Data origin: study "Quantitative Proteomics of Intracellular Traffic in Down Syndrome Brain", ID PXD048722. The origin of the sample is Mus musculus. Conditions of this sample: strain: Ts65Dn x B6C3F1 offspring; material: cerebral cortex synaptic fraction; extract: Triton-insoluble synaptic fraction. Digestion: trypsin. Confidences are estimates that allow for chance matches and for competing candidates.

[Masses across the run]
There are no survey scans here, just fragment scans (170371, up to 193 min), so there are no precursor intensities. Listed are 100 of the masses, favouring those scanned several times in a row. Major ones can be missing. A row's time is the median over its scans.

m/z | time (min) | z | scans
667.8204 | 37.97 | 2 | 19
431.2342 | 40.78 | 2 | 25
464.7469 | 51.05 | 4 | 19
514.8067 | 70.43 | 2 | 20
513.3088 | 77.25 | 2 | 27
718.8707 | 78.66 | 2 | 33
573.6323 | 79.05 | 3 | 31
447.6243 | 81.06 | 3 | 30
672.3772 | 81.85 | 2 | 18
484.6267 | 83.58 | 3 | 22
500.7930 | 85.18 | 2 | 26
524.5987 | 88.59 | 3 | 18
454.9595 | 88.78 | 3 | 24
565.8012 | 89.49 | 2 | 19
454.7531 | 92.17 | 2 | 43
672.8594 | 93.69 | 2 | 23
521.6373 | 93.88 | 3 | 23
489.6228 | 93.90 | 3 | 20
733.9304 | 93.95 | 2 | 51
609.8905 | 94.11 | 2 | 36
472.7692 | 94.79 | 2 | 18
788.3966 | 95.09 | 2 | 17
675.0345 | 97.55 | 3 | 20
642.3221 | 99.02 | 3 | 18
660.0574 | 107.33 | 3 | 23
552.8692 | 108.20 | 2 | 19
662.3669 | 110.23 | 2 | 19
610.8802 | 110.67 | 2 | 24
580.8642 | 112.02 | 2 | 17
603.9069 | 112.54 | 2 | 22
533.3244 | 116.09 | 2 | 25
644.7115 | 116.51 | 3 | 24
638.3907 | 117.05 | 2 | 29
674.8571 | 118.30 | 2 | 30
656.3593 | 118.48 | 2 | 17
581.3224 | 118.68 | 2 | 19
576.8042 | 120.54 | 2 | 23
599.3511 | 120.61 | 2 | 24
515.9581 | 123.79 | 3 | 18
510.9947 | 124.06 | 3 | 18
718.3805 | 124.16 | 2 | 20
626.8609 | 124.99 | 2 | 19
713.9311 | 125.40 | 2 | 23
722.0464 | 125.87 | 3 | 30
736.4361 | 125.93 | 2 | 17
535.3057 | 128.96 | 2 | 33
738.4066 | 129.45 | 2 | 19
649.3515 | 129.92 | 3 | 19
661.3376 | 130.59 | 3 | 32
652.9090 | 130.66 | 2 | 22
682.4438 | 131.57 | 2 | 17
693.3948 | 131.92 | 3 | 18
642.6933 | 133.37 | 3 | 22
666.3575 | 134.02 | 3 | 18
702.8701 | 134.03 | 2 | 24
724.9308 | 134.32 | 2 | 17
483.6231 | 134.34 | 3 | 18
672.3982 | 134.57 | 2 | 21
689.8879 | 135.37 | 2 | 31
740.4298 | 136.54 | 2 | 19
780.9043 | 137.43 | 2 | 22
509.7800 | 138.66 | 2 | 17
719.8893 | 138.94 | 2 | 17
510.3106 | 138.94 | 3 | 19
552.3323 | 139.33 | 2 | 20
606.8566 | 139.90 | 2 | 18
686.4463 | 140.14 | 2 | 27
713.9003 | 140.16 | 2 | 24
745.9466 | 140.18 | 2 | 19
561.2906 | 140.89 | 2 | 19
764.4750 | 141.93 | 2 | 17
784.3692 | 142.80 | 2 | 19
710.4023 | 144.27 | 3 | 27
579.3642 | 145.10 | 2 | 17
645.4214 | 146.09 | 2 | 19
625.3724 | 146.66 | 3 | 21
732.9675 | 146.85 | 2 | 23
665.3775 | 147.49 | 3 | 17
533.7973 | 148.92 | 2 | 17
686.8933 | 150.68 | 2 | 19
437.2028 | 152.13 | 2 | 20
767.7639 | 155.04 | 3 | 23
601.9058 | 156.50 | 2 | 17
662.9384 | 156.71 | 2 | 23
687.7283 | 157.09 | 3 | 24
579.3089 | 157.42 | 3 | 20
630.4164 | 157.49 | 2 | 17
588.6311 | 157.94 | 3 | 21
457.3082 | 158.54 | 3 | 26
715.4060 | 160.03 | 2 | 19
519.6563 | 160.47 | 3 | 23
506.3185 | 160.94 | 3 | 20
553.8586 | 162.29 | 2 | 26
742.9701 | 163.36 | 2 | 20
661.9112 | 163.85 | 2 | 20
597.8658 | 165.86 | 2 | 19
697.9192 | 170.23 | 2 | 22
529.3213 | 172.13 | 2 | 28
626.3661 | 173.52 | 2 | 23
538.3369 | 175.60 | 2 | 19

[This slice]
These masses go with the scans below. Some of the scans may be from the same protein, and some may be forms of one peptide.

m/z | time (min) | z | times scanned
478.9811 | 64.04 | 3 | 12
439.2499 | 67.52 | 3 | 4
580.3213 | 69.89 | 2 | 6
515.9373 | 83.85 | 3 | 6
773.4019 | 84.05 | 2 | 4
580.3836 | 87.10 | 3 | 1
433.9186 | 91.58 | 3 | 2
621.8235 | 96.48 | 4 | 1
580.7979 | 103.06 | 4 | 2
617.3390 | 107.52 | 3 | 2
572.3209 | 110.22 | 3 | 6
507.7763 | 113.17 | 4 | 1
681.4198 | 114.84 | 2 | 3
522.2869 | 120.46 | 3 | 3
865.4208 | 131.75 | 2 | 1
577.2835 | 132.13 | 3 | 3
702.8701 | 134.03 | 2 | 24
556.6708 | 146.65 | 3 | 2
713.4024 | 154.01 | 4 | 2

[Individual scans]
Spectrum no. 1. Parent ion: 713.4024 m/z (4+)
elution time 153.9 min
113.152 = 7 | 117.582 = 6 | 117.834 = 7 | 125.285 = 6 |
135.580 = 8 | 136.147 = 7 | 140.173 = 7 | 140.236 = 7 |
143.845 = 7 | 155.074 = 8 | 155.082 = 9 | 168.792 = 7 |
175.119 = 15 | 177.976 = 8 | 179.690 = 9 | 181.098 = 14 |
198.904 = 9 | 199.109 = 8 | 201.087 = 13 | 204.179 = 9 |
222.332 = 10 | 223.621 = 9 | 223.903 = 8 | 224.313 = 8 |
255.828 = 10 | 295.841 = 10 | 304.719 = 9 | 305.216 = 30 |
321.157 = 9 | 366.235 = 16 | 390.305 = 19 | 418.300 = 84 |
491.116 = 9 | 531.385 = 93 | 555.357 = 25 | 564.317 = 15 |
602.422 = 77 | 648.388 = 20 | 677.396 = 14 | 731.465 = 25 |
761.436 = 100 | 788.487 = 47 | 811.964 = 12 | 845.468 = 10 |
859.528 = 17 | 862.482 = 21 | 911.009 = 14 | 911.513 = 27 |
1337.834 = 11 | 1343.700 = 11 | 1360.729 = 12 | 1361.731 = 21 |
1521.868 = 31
Labelled peaks:
int GP: 155.08
y1: 175.12
int PT-H2O: 181.10
int PT: 199.11
int AE: 201.09
intact tag: 305.22
a1: 390.31
b1: 418.30
b2: 531.39
y6²⁺: 555.36
y4: 564.32
b3: 602.42
y8²⁺: 648.39
y5: 677.40
b4: 731.47
y10²⁺: 761.44
b5: 788.49
y11²⁺: 811.96
int PEADK(tmtpro): 845.47
b6: 859.53
y12²⁺: 862.48
y13²⁺: 911.01
y13²⁺ M+1: 911.51
y10: 1521.87
Putative peptide: (tmtpro)-IIAEGANGPTTPEADK(tmtpro)IFLER (very strong, 99%)

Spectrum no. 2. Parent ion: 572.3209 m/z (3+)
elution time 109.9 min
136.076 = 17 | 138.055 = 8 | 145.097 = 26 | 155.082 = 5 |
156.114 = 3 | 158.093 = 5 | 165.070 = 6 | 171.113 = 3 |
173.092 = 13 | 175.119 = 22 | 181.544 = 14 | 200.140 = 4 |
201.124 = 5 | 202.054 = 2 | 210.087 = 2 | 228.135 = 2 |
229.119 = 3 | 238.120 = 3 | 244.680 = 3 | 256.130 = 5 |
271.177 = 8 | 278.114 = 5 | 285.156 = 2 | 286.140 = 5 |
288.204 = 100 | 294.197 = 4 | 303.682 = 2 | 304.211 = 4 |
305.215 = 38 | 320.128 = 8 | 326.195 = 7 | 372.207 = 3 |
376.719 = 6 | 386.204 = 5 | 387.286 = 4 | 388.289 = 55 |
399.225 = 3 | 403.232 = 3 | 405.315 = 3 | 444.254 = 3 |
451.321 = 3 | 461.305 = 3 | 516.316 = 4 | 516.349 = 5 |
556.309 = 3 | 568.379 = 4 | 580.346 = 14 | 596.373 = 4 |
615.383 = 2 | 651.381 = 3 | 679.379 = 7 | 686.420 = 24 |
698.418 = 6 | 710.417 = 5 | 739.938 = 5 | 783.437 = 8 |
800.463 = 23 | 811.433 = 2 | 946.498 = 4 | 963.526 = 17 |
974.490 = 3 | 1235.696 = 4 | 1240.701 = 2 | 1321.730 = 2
Labelled peaks:
immonium Y: 136.08
a2: 145.10
b2-H2O: 155.08
y1-NH3: 158.09
int LG: 171.11
b2: 173.09
y1: 175.12
int NL-CO: 200.14
int LD-CO: 201.12
int NL: 228.14
int LD: 229.12
b3-CH4SO: 256.13
y2-NH3: 271.18
int YN: 278.11
int NLG: 285.16
int GLD: 286.14
y2: 288.20
intact tag: 305.22
b3: 320.13
b4²⁺: 376.72
y3-NH3: 386.20
int LGLD: 399.23
y3: 403.23
y4: 516.32
y5-NH3: 556.31
int K(tmtpro)Y-CO: 568.38
int M(ox)K(tmtpro): 580.35
int K(tmtpro)Y: 596.37
int AM(ox)K(tmtpro): 651.38
y6: 686.42
y9²⁺: 698.42
int K(tmtpro)YN: 710.42
y7-NH3: 783.44
y7: 800.46
y8-NH3: 946.50
y8: 963.53
Putative peptide: TAM(ox)K(tmtpro)YNLGLDLR (very strong, 99%)

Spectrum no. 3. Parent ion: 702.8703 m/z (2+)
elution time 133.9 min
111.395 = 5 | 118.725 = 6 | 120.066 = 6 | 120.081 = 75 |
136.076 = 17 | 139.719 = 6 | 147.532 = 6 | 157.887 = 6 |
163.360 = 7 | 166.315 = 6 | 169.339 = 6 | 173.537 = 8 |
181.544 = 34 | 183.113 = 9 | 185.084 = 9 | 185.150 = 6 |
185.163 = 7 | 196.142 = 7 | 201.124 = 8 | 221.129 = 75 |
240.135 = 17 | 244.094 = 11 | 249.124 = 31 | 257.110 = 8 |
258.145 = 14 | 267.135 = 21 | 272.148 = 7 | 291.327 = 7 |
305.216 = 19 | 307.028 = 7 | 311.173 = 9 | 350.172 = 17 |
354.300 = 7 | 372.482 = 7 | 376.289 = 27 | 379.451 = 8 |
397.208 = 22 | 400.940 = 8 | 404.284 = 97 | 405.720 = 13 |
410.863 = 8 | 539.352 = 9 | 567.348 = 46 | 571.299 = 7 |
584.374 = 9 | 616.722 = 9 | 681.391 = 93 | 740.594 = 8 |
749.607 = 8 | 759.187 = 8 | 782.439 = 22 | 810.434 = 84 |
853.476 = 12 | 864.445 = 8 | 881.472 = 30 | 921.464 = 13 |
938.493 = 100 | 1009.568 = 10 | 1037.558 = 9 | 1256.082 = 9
Labelled peaks:
y1: 120.07
immonium F: 120.08
immonium Y: 136.08
int VT-H2O: 183.11
int VT: 201.12
int GVT-H2O: 240.14
int NE: 244.09
y2-H2O: 249.12
int GVT: 258.15
y2: 267.14
intact tag: 305.22
y3-H2O: 350.17
a1: 376.29
b1: 404.28
a2: 539.35
b2: 567.35
b3: 681.39
a4: 782.44
b4: 810.43
a5: 853.48
b5-NH3: 864.45
b5: 881.47
b6-NH3: 921.46
b6: 938.49
a7: 1009.57
b7: 1037.56
Putative peptide: (tmtpro)-VYNEAGVTFT (very strong, 99%)

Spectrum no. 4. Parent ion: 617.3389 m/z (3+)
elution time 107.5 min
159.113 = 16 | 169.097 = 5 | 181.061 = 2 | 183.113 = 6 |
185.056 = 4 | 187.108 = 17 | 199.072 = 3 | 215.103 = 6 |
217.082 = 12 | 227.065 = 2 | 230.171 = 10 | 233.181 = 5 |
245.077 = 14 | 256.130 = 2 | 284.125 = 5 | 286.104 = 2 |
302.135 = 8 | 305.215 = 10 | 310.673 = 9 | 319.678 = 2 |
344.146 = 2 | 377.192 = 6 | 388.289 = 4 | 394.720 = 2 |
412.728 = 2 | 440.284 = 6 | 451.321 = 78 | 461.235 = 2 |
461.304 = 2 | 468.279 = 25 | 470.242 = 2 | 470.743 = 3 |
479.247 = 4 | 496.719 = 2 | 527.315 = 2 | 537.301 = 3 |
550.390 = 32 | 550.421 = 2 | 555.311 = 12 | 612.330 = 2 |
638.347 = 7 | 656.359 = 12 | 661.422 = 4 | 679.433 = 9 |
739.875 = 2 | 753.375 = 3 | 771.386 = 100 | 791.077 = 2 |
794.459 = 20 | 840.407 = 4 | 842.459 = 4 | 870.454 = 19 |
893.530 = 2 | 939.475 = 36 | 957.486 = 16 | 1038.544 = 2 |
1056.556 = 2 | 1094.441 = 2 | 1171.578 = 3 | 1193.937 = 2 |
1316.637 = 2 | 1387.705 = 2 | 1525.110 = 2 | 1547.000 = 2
Labelled peaks:
int VS-CO: 159.11
int VS-H2O: 169.10
int VS: 187.11
int TD-H2O: 199.07
int DV: 215.10
int TD: 217.08
int DE-H2O: 227.07
int DE: 245.08
int DVS-H2O: 284.13
int DVS: 302.14
intact tag: 305.22
int VDE: 344.15
a1: 440.28
y1: 451.32
b1: 468.28
a2: 527.32
b2-H2O: 537.30
y2: 550.39
b2: 555.31
b3-H2O: 638.35
b3: 656.36
y3-H2O: 661.42
y3: 679.43
b4-H2O: 753.38
b4: 771.39
y4: 794.46
a5: 842.46
b5: 870.45
y5: 893.53
b6-H2O: 939.48
b6: 957.49
b7-H2O: 1038.54
b7: 1056.56
b8: 1171.58
Putative peptide: (tmtpro)-YSTDVSVDEVK(tmtpro) (very strong, 99%)

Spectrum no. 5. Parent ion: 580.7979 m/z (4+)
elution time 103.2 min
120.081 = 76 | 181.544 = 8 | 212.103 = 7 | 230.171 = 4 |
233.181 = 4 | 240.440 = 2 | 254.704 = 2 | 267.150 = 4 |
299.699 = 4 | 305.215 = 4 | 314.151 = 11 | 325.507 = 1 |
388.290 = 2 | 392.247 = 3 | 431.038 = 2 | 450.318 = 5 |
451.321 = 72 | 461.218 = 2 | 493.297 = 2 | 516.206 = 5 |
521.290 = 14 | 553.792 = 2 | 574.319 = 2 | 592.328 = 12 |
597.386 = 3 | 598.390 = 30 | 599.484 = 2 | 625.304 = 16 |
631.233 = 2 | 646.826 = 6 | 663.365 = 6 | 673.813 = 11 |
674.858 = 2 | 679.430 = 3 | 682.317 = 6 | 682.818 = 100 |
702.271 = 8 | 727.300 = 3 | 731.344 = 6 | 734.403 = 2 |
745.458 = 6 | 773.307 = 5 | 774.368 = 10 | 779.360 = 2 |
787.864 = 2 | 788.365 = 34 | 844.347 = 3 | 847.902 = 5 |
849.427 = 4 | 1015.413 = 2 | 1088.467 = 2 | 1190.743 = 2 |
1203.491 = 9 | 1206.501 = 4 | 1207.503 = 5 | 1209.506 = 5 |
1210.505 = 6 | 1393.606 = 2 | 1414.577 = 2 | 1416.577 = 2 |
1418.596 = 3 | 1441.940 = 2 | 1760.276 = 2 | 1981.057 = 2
Labelled peaks:
immonium F: 120.08
int PN: 212.10
y2²⁺: 299.70
intact tag: 305.22
b1: 392.25
y1: 451.32
a2: 493.30
int DRED: 516.21
b2: 521.29
b3-H2O: 574.32
b3: 592.33
y2: 598.39
b9²⁺: 625.30
b4: 663.37
b10-H2O²⁺: 673.81
b10²⁺: 682.82
b11²⁺: 731.34
b5: 734.40
y3: 745.46
b12-H2O²⁺: 779.36
b12²⁺: 788.37
b6: 849.43
Putative peptide: (tmtpro)-SEAAADREDDPNFFK(tmtpro) (very strong, 99%)

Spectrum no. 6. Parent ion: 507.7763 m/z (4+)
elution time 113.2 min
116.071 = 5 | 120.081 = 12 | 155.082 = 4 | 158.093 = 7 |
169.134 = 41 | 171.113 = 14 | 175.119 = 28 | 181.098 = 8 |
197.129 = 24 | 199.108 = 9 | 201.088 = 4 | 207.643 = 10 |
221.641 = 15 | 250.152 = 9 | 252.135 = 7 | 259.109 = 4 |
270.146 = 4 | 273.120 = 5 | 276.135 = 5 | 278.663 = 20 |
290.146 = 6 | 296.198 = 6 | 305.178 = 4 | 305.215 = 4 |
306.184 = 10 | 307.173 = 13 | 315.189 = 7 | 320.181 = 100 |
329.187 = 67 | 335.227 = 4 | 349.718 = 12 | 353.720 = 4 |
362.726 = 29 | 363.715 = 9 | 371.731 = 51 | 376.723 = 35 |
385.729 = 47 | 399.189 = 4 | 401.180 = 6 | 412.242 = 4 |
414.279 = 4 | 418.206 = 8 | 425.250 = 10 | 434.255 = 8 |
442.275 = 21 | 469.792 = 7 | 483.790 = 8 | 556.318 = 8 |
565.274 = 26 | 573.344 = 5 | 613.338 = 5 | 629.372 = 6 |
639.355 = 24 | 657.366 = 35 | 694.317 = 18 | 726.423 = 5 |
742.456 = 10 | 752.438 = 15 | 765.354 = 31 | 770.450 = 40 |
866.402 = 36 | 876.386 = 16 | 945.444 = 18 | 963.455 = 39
Labelled peaks:
immonium F: 120.08
y1-NH3: 158.09
int PV-CO: 169.13
int PT-CO: 171.11
y1: 175.12
int PT-H2O: 181.10
int PV: 197.13
int PT: 199.11
int AE: 201.09
b1²⁺: 221.64
b2²⁺: 250.15
int PTA-H2O: 252.14
int PTA: 270.15
y2-NH3: 273.12
int FQ: 276.14
b3²⁺: 278.66
y2: 290.15
int PVV: 296.20
intact tag: 305.22
b4-H2O²⁺: 320.18
b4²⁺: 329.19
b5-H2O²⁺: 376.72
b5²⁺: 385.73
int PTAE: 399.19
y3-NH3: 401.18
a1: 414.28
y3: 418.21
b6-H2O²⁺: 425.25
b6²⁺: 434.26
b1: 442.28
b7²⁺: 483.79
b3: 556.32
y4: 565.27
a4: 629.37
b4-H2O: 639.36
b4: 657.37
y5: 694.32
a5: 742.46
b5-H2O: 752.44
y6: 765.35
b5: 770.45
y7: 866.40
y8-H2O: 945.44
y8: 963.46
Putative peptide: (tmtpro)-HGGTIPVVPTAEFQDR (very strong, 99%)

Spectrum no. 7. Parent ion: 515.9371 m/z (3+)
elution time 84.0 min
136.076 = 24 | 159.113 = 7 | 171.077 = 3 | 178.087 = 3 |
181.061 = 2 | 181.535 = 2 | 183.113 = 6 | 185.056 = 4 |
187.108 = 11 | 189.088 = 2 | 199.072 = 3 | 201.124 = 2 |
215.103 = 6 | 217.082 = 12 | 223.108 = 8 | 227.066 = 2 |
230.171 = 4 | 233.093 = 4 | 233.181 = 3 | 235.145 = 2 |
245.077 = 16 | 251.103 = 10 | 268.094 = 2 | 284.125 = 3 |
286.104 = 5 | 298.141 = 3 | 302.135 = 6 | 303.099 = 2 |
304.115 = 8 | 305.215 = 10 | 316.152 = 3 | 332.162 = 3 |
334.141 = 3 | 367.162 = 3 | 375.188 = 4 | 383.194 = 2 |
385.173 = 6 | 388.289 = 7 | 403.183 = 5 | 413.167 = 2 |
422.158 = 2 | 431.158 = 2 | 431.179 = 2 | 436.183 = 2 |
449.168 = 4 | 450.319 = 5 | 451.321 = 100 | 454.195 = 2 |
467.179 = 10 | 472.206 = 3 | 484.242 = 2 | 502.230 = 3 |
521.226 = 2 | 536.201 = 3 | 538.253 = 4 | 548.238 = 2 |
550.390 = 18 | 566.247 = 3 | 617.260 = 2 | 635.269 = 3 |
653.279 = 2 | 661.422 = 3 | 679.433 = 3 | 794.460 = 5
Relative to scan 4, the neutral mass is about 304.21 Da lighter. The peaks in common include that scan's y1, y2, y3 and y4. Moved by the same mass: that scan's b2 to 251.10, b4 to 467.18, b5 to 566.25, b6 to 653.28.
Labelled peaks:
immonium Y: 136.08
int VS-CO: 159.11
int ST-H2O: 171.08
int VS: 187.11
int ST: 189.09
int TD-H2O: 199.07
int DV: 215.10
int TD: 217.08
a2: 223.11
int DE-H2O: 227.07
b2-H2O: 233.09
int DE: 245.08
b2: 251.10
int DVS-H2O: 284.13
int STD-H2O: 286.10
int TDV-H2O: 298.14
int DVS: 302.14
int STD: 304.12
intact tag: 305.22
int TDV: 316.15
b3-H2O: 334.14
int STDV: 403.18
int SVDE: 431.18
b4-H2O: 449.17
y1: 451.32
b4: 467.18
a5: 538.25
b5-H2O: 548.24
y2: 550.39
b5: 566.25
b6-H2O: 635.27
b6: 653.28
y3-H2O: 661.42
y3: 679.43
y4: 794.46
Putative peptide: YSTDVSVDEVK(tmtpro) (very strong, 99%)

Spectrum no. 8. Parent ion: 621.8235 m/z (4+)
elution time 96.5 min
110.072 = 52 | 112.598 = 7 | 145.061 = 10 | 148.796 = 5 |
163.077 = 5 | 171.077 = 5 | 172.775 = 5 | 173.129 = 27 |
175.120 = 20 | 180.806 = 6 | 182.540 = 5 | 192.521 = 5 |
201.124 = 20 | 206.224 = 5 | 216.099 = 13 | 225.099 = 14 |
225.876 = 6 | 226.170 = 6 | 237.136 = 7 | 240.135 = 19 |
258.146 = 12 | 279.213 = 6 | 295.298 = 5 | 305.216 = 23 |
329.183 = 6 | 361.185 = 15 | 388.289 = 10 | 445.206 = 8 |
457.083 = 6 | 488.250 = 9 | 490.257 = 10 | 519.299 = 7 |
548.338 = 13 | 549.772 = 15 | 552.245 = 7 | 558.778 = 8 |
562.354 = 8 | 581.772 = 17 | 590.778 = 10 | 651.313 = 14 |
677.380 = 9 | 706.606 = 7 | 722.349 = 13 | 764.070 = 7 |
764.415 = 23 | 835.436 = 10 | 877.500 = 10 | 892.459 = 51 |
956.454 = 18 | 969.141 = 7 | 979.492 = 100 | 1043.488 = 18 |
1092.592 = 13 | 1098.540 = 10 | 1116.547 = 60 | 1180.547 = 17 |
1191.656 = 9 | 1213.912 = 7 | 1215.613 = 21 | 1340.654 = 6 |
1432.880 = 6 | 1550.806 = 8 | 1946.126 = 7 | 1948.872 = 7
Labelled peaks:
immonium H: 110.07
a2: 173.13
y1: 175.12
b2: 201.12
int SGA: 216.10
b3-H2O: 240.14
b3: 258.15
intact tag: 305.22
b4: 329.18
y4-CH4SO: 488.25
y4: 552.25
y10-CH4SO²⁺: 558.78
y10-H2O²⁺: 581.77
y10²⁺: 590.78
y5-CH4SO: 651.31
int EK(tmtpro)D: 677.38
y6-CH4SO: 722.35
int SEK(tmtpro)D: 764.42
y7-CH4SO: 835.44
y8-CH4SO: 892.46
y8: 956.45
y9-CH4SO: 979.49
y9: 1043.49
b8: 1092.59
y10-CH4SO: 1116.55
y10: 1180.55
y11-CH4SO: 1215.61
Putative peptide: ISGASEK(tmtpro)DIVHSGLAYTM(ox)ER (strong, 90%)

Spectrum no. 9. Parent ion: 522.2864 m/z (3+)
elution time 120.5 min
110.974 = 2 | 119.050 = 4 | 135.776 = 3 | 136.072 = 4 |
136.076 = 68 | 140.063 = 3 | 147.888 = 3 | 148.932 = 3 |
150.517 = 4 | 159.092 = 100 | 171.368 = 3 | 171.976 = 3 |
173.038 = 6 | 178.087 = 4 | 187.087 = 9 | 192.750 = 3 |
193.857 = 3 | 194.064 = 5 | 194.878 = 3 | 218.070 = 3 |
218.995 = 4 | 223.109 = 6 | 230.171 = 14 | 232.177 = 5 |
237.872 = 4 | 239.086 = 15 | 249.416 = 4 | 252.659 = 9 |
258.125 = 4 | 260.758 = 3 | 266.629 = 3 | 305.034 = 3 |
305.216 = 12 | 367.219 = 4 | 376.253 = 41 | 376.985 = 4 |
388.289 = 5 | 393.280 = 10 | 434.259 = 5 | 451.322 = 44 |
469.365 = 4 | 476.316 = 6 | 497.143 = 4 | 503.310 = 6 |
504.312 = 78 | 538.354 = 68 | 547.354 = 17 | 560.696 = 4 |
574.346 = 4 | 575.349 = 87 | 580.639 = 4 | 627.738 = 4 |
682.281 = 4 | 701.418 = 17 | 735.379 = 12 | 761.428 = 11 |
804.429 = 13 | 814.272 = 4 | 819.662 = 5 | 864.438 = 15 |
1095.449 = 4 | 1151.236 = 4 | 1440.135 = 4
Labelled peaks:
immonium Y: 136.08
immonium W: 159.09
int AW: 258.13
intact tag: 305.22
b1: 376.25
y1: 451.32
a2: 476.32
b2: 504.31
y2: 538.35
a3: 547.35
b3: 575.35
y3: 701.42
b4: 761.43
y4: 804.43
b5: 864.44
Putative peptide: (tmtpro)-AQAWCYSK(tmtpro) (very strong, 99%)

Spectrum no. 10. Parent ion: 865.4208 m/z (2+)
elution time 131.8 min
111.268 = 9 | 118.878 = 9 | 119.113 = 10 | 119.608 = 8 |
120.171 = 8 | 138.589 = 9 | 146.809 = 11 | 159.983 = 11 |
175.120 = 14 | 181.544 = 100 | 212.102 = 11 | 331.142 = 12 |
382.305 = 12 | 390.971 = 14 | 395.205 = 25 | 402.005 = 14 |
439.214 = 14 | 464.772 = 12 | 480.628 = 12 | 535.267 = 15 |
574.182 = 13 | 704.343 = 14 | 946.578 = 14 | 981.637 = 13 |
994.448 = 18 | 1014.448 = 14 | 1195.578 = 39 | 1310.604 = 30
Labelled peaks:
y1: 175.12
int GSW: 331.14
y3: 395.21
b2: 535.27
b6: 994.45
y10: 1195.58
y11: 1310.60
Putative peptide: (tmtpro)-DDGSWEVIEGYR (strong, 90%)

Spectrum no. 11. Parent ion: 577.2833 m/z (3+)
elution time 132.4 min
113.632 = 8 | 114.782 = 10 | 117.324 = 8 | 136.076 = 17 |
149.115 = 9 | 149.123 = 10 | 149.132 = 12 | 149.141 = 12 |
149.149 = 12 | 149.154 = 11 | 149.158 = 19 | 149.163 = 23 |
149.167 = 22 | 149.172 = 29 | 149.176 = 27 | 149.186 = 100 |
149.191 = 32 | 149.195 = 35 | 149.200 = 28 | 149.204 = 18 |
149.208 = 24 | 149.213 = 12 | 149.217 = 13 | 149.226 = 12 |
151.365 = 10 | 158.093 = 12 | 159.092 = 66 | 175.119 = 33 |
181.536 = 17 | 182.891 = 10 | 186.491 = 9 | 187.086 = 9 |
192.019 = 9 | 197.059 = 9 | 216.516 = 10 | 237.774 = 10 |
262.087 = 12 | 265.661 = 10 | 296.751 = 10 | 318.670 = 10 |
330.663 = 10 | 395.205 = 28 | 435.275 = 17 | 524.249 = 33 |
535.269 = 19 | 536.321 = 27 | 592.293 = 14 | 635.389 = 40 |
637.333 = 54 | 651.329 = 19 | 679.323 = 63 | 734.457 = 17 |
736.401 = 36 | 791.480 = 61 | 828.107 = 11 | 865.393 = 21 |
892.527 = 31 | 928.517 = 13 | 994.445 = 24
Same neutral mass as scan 10, at another charge. Shared peaks include that scan's b2, b6, y1 and y3.
Labelled peaks:
immonium Y: 136.08
y1-NH3: 158.09
immonium W: 159.09
y1: 175.12
y3: 395.21
y4: 524.25
b2: 535.27
b3: 592.29
y5: 637.33
a4: 651.33
b4: 679.32
y6: 736.40
b6: 994.45
Putative peptide: (tmtpro)-DDGSWEVIEGYR (very strong, 99%)

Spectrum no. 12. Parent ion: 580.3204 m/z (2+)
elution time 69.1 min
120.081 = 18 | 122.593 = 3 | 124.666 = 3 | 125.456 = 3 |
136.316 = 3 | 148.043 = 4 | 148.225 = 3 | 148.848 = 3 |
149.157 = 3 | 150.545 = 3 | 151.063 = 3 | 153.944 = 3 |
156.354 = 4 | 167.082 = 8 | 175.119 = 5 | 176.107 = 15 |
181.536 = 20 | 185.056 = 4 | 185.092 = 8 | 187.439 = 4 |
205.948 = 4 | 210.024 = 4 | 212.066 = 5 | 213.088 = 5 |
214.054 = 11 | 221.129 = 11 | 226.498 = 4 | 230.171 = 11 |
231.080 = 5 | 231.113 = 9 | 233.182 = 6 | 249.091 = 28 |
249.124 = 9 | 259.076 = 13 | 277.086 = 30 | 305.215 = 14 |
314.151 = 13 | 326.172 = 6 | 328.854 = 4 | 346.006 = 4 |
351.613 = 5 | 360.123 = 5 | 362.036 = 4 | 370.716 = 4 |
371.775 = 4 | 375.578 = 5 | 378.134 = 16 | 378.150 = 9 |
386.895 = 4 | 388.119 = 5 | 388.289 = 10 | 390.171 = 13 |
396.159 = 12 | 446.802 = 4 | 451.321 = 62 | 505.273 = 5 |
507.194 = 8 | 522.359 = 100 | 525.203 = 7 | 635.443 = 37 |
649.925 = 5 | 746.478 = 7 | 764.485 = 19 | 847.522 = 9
Labelled peaks:
immonium F: 120.08
a2: 221.13
int TM(ox)-H2O: 231.08
b2-H2O: 231.11
int TM(ox): 249.09
b2: 249.12
int M(ox)E-H2O: 259.08
int M(ox)E: 277.09
intact tag: 305.22
int TM(ox)E-H2O: 360.12
int TM(ox)E: 378.13
b3-H2O: 378.15
int M(ox)EL: 390.17
b3: 396.16
y1: 451.32
b4-H2O: 507.19
y2: 522.36
b4: 525.20
y3: 635.44
y4-H2O: 746.48
y4: 764.49
y5-CH4SO: 847.52
Putative peptide: FTM(ox)ELAK(tmtpro) (very strong, 99%)

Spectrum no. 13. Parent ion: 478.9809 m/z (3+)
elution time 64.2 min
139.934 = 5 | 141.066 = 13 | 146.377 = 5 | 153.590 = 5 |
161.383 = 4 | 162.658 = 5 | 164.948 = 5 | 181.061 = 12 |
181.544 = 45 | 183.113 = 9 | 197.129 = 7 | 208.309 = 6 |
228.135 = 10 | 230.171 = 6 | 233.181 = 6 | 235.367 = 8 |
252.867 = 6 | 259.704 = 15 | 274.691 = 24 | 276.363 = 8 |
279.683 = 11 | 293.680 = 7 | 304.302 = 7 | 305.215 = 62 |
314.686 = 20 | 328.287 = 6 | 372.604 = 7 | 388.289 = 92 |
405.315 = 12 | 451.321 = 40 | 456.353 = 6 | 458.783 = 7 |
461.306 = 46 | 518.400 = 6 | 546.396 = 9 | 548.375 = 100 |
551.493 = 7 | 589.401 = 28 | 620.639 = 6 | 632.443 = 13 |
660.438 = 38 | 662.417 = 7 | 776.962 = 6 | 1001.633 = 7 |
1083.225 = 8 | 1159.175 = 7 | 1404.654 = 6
Labelled peaks:
b3: 228.14
y2²⁺: 274.69
intact tag: 305.22
y1: 451.32
y2: 548.38
int GVK(tmtpro): 589.40
a4: 632.44
b4: 660.44
y3: 662.42
Putative peptide: AGVK(tmtpro)INPK(tmtpro) (very strong, 98%)

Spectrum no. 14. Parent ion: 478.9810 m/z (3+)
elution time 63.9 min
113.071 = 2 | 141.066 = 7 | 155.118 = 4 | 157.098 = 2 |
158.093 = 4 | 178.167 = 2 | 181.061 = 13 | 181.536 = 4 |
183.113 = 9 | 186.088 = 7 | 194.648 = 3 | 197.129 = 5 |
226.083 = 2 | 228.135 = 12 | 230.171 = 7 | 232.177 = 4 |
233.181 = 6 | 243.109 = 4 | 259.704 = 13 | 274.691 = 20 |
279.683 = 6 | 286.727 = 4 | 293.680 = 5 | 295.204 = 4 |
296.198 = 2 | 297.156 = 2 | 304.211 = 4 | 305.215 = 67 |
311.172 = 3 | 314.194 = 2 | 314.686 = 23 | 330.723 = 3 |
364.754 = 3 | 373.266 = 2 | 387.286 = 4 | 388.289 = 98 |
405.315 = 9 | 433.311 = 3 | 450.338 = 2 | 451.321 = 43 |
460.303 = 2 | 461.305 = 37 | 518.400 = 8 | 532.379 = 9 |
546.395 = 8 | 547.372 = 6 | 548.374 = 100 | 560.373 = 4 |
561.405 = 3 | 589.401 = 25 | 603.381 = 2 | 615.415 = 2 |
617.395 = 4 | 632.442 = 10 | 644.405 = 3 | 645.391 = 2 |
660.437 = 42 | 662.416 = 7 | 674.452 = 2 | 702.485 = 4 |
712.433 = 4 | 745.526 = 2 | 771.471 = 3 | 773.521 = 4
The same precursor as scan 13 and at about the same time. The peaks in common include that scan's b3, b4, y1, y2, y2²⁺ and y3.
Labelled peaks:
b3: 228.14
y2²⁺: 274.69
intact tag: 305.22
b4²⁺: 330.72
y1-H2O: 433.31
y1: 451.32
y2: 548.37
int GVK(tmtpro): 589.40
a4: 632.44
y3-H2O: 644.41
y3-NH3: 645.39
b4: 660.44
y3: 662.42
int GVK(tmtpro)I: 702.49
a5: 745.53
b5: 773.52
Putative peptide: AGVK(tmtpro)INPK(tmtpro) (very strong, 98%)

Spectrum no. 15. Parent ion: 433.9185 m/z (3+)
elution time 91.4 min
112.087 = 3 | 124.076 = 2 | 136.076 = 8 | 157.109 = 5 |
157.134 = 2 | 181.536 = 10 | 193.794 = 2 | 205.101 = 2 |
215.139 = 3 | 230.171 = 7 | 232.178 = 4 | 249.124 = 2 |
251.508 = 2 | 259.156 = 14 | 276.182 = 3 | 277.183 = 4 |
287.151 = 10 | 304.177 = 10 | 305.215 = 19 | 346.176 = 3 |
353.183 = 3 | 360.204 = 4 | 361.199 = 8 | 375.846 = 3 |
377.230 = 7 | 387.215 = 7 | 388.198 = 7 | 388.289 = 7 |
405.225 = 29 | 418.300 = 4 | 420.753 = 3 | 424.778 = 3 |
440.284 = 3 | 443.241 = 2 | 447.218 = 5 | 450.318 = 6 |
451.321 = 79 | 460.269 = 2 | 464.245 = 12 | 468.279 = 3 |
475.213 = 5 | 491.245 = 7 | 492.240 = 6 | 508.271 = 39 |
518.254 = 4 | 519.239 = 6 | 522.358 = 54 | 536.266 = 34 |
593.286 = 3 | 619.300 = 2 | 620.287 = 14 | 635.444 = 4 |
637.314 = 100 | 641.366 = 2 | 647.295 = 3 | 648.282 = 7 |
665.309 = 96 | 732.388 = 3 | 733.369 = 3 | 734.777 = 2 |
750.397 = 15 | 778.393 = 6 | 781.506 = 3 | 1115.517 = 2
Compared with scan 12, the neutral mass is about 140.11 Da heavier. Recurring here: scan 12's y1, y2 and y3. Moved by the same mass: scan 12's b3 to 536.27 (b4 here), b4 to 665.31 (b5 here).
Labelled peaks:
immonium R-NH3: 112.09
int FT: 249.12
a2: 276.18
b2-NH3: 287.15
b2: 304.18
intact tag: 305.22
a3: 377.23
b3-H2O: 387.22
b3-NH3: 388.20
b3: 405.23
y1: 451.32
a4: 508.27
b4-H2O: 518.25
b4-NH3: 519.24
y2: 522.36
b4: 536.27
y3: 635.44
a5: 637.31
b5-H2O: 647.30
b5-NH3: 648.28
b5: 665.31
a6: 750.40
b6: 778.39
Putative peptide: RFTMELAK(tmtpro) (very strong, 99%)

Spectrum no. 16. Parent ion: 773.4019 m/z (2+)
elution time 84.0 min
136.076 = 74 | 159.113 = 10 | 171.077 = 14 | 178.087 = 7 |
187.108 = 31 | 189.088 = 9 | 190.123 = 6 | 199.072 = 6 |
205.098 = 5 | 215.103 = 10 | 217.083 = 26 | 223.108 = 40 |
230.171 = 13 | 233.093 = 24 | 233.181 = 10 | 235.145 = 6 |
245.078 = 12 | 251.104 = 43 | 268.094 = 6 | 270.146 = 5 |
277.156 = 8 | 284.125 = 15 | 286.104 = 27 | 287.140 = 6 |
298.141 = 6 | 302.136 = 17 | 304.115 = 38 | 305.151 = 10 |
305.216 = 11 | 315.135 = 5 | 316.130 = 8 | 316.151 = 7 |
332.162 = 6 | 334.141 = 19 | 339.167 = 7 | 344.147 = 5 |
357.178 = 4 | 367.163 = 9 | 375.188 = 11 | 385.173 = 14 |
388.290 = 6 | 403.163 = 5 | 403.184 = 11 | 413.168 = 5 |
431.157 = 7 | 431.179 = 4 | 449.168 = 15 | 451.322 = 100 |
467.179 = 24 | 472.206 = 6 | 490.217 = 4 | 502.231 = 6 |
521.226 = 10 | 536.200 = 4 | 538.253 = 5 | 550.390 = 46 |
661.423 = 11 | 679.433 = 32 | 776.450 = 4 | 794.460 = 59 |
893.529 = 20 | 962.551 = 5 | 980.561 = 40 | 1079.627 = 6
The same neutral mass as scan 7, at another charge and at about the same time. Recurring here: scan 7's b2, b4, y1, y2, y3 and y4.
Labelled peaks:
immonium Y: 136.08
int VS-CO: 159.11
int ST-H2O: 171.08
int VS: 187.11
int ST: 189.09
int TD-H2O: 199.07
int DV: 215.10
int TD: 217.08
a2: 223.11
b2-H2O: 233.09
int DE: 245.08
b2: 251.10
int DVS-H2O: 284.13
int STD-H2O: 286.10
int TDV-H2O: 298.14
int DVS: 302.14
int STD: 304.12
intact tag: 305.22
int TDV: 316.15
b3-H2O: 334.14
int VDE: 344.15
int STDV: 403.18
int SVDE: 431.18
b4-H2O: 449.17
y1: 451.32
b4: 467.18
y2: 550.39
y3-H2O: 661.42
y3: 679.43
y4-H2O: 776.45
y4: 794.46
y5: 893.53
y6-H2O: 962.55
y6: 980.56
y7: 1079.63
Putative peptide: YSTDVSVDEVK(tmtpro) (very strong, 99%)

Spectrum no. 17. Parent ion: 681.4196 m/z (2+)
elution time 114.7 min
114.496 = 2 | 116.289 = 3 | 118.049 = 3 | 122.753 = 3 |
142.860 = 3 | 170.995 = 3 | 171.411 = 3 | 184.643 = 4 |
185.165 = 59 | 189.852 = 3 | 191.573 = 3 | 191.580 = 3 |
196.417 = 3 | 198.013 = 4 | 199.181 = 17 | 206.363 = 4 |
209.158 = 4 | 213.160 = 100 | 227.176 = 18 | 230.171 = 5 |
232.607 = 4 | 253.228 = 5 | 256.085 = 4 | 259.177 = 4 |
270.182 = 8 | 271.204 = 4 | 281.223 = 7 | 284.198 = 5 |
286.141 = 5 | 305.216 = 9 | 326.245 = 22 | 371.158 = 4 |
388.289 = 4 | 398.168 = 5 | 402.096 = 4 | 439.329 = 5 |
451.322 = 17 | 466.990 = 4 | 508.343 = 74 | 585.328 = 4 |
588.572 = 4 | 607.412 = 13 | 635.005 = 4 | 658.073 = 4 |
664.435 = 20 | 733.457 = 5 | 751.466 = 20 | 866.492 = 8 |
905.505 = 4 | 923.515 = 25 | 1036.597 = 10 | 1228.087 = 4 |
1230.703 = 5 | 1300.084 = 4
Labelled peaks:
a2: 185.17
int II-CO: 199.18
b2: 213.16
int II: 227.18
int ILG: 284.20
int LGD: 286.14
intact tag: 305.22
b3: 326.25
b4: 439.33
y1: 451.32
y2: 508.34
y3: 607.41
y4: 664.44
y5-H2O: 733.46
y5: 751.47
y6: 866.49
y7-H2O: 905.51
y7: 923.52
y8: 1036.60
Putative peptide: VIILGDSGVGK(tmtpro) (very strong, 99%)

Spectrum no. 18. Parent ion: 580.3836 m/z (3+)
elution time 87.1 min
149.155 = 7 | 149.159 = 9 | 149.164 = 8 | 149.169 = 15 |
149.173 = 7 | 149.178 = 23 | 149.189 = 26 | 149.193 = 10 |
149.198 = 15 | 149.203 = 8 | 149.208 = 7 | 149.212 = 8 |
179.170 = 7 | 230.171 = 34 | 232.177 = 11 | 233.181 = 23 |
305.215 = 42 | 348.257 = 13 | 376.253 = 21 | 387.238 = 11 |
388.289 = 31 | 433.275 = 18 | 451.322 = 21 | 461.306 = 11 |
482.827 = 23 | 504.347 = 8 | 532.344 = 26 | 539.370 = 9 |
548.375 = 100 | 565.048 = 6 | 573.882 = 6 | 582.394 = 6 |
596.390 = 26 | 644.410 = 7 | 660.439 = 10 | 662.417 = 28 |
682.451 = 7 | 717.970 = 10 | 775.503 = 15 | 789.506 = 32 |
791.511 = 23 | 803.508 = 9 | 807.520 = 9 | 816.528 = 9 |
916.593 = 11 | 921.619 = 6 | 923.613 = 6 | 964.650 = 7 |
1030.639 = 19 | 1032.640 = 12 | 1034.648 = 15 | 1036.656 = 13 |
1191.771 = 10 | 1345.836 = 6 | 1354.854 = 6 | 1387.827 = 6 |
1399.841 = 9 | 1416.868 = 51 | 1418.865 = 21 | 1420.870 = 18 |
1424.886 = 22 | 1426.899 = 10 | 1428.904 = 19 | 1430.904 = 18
Against scan 14, the neutral mass is about 304.21 Da heavier. The peaks in common include scan 14's y1, y2 and y3. Shifted by that mass, divided by the ion's charge: scan 14's b3 to 532.34, b4 to 964.65, b4²⁺ to 482.83.
Labelled peaks:
intact tag: 305.22
a1: 348.26
b1: 376.25
b2: 433.28
y1: 451.32
b4²⁺: 482.83
a3: 504.35
b3: 532.34
b5²⁺: 539.37
y2: 548.38
b6²⁺: 596.39
y3-H2O: 644.41
int K(tmtpro)IN: 660.44
y3: 662.42
y7²⁺: 682.45
y4: 775.50
b4: 964.65
b6: 1191.77
Putative peptide: (tmtpro)-AGVK(tmtpro)INPK(tmtpro) (very strong, 99%)

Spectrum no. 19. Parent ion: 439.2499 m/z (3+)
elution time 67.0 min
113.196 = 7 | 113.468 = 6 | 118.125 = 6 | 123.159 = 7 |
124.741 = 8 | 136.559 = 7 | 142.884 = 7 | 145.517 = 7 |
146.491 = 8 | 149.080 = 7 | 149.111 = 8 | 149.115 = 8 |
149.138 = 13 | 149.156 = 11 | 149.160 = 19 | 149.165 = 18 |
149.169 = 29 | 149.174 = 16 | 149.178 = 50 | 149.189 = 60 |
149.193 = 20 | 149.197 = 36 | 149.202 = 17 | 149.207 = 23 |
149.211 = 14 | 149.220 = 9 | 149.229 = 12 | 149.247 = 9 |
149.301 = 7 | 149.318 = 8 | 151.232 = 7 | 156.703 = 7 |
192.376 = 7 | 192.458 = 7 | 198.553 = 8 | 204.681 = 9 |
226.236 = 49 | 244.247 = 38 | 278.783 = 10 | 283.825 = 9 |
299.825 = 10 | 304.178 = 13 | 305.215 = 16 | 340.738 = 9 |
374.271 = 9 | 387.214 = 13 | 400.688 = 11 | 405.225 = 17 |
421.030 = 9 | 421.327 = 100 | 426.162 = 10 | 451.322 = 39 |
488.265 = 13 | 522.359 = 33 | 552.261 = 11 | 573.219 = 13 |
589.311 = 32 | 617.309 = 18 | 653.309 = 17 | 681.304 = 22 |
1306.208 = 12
Compared with scan 15, the neutral mass is about 15.99 Da heavier. The peaks in common include that scan's b2, b3, y1 and y2. Shifted by that mass: that scan's b4 to 552.26, b5 to 681.30.
Labelled peaks:
b2: 304.18
intact tag: 305.22
b3-H2O: 387.21
b3: 405.23
y1: 451.32
b4-CH4SO: 488.27
y2: 522.36
b4: 552.26
b5-CH4SO: 617.31
a5: 653.31
b5: 681.30
Putative peptide: RFTM(ox)ELAK(tmtpro) (strong, 90%)

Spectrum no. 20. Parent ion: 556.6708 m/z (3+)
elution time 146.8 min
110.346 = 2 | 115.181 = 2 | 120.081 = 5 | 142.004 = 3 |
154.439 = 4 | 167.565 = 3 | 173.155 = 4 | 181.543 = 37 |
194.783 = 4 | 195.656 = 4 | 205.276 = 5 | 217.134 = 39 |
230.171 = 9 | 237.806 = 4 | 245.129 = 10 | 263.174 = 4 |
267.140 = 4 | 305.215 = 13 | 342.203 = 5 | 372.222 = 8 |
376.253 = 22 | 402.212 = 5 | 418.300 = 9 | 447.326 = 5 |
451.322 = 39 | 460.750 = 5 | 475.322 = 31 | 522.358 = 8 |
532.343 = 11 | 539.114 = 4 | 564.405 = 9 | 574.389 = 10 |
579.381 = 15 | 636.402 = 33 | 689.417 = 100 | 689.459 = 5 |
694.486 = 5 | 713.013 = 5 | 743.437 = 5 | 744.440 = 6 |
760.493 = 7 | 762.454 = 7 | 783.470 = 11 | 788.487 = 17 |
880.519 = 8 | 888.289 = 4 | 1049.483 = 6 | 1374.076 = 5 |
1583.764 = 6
Labelled peaks:
immonium F: 120.08
int PF-CO: 217.13
int PF: 245.13
intact tag: 305.22
b1: 376.25
a2: 447.33
y1: 451.32
b2: 475.32
y2: 522.36
b3: 574.39
y3: 579.38
y4: 636.40
b4: 689.42
a5: 760.49
y5: 783.47
b5: 788.49
y6: 880.52
Putative peptide: (tmtpro)-AVVDVPFGGAK(tmtpro) (very strong, 99%)

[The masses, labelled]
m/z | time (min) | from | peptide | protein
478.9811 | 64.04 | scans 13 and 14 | AGVK(tmtpro)INPK(tmtpro) | Glud1
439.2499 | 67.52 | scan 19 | RFTM(ox)ELAK(tmtpro) | Glud1
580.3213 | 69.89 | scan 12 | FTM(ox)ELAK(tmtpro) | Glud1
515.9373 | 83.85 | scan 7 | YSTDVSVDEVK(tmtpro) | Glud1
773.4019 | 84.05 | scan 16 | YSTDVSVDEVK(tmtpro) | Glud1
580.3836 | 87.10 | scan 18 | (tmtpro)-AGVK(tmtpro)INPK(tmtpro) | Glud1
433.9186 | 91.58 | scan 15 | RFTMELAK(tmtpro) | Glud1
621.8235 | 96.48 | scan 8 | ISGASEK(tmtpro)DIVHSGLAYTM(ox)ER | Glud1
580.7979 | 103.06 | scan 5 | (tmtpro)-SEAAADREDDPNFFK(tmtpro) | Glud1
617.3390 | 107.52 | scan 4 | (tmtpro)-YSTDVSVDEVK(tmtpro) | Glud1
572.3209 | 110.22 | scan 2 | TAM(ox)K(tmtpro)YNLGLDLR | Glud1
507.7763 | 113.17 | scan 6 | (tmtpro)-HGGTIPVVPTAEFQDR | Glud1
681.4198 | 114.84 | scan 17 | VIILGDSGVGK(tmtpro) | Rab7a
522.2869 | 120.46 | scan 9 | (tmtpro)-AQAWCYSK(tmtpro) | Rab7a
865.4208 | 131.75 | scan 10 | (tmtpro)-DDGSWEVIEGYR | Glud1
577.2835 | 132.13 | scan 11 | (tmtpro)-DDGSWEVIEGYR | Glud1
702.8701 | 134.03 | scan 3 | (tmtpro)-VYNEAGVTFT | Glud1
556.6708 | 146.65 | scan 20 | (tmtpro)-AVVDVPFGGAK(tmtpro) | Glud1
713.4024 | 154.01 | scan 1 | (tmtpro)-IIAEGANGPTTPEADK(tmtpro)IFLER | Glud1

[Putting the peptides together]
- Scans 1, 2, 3, 4, 5, 6, 7, 8, 10, 11, 12, 13, 14, 15, 16, 18, 19 and 20: 12 peptides of Glutamate dehydrogenase 1, mitochondrial (Glud1, P26443). These scans cover residues 54-68, 125-136, 152-162, 173-191, 204-211, 400-420, 481-516, 524-535 and 549-558 of its 558 residues.
- Scans 9 and 17: 2 peptides of Ras-related protein Rab-7a (Rab7a, P51150). These scans cover residues 11-21 and 139-146 of its 207 residues.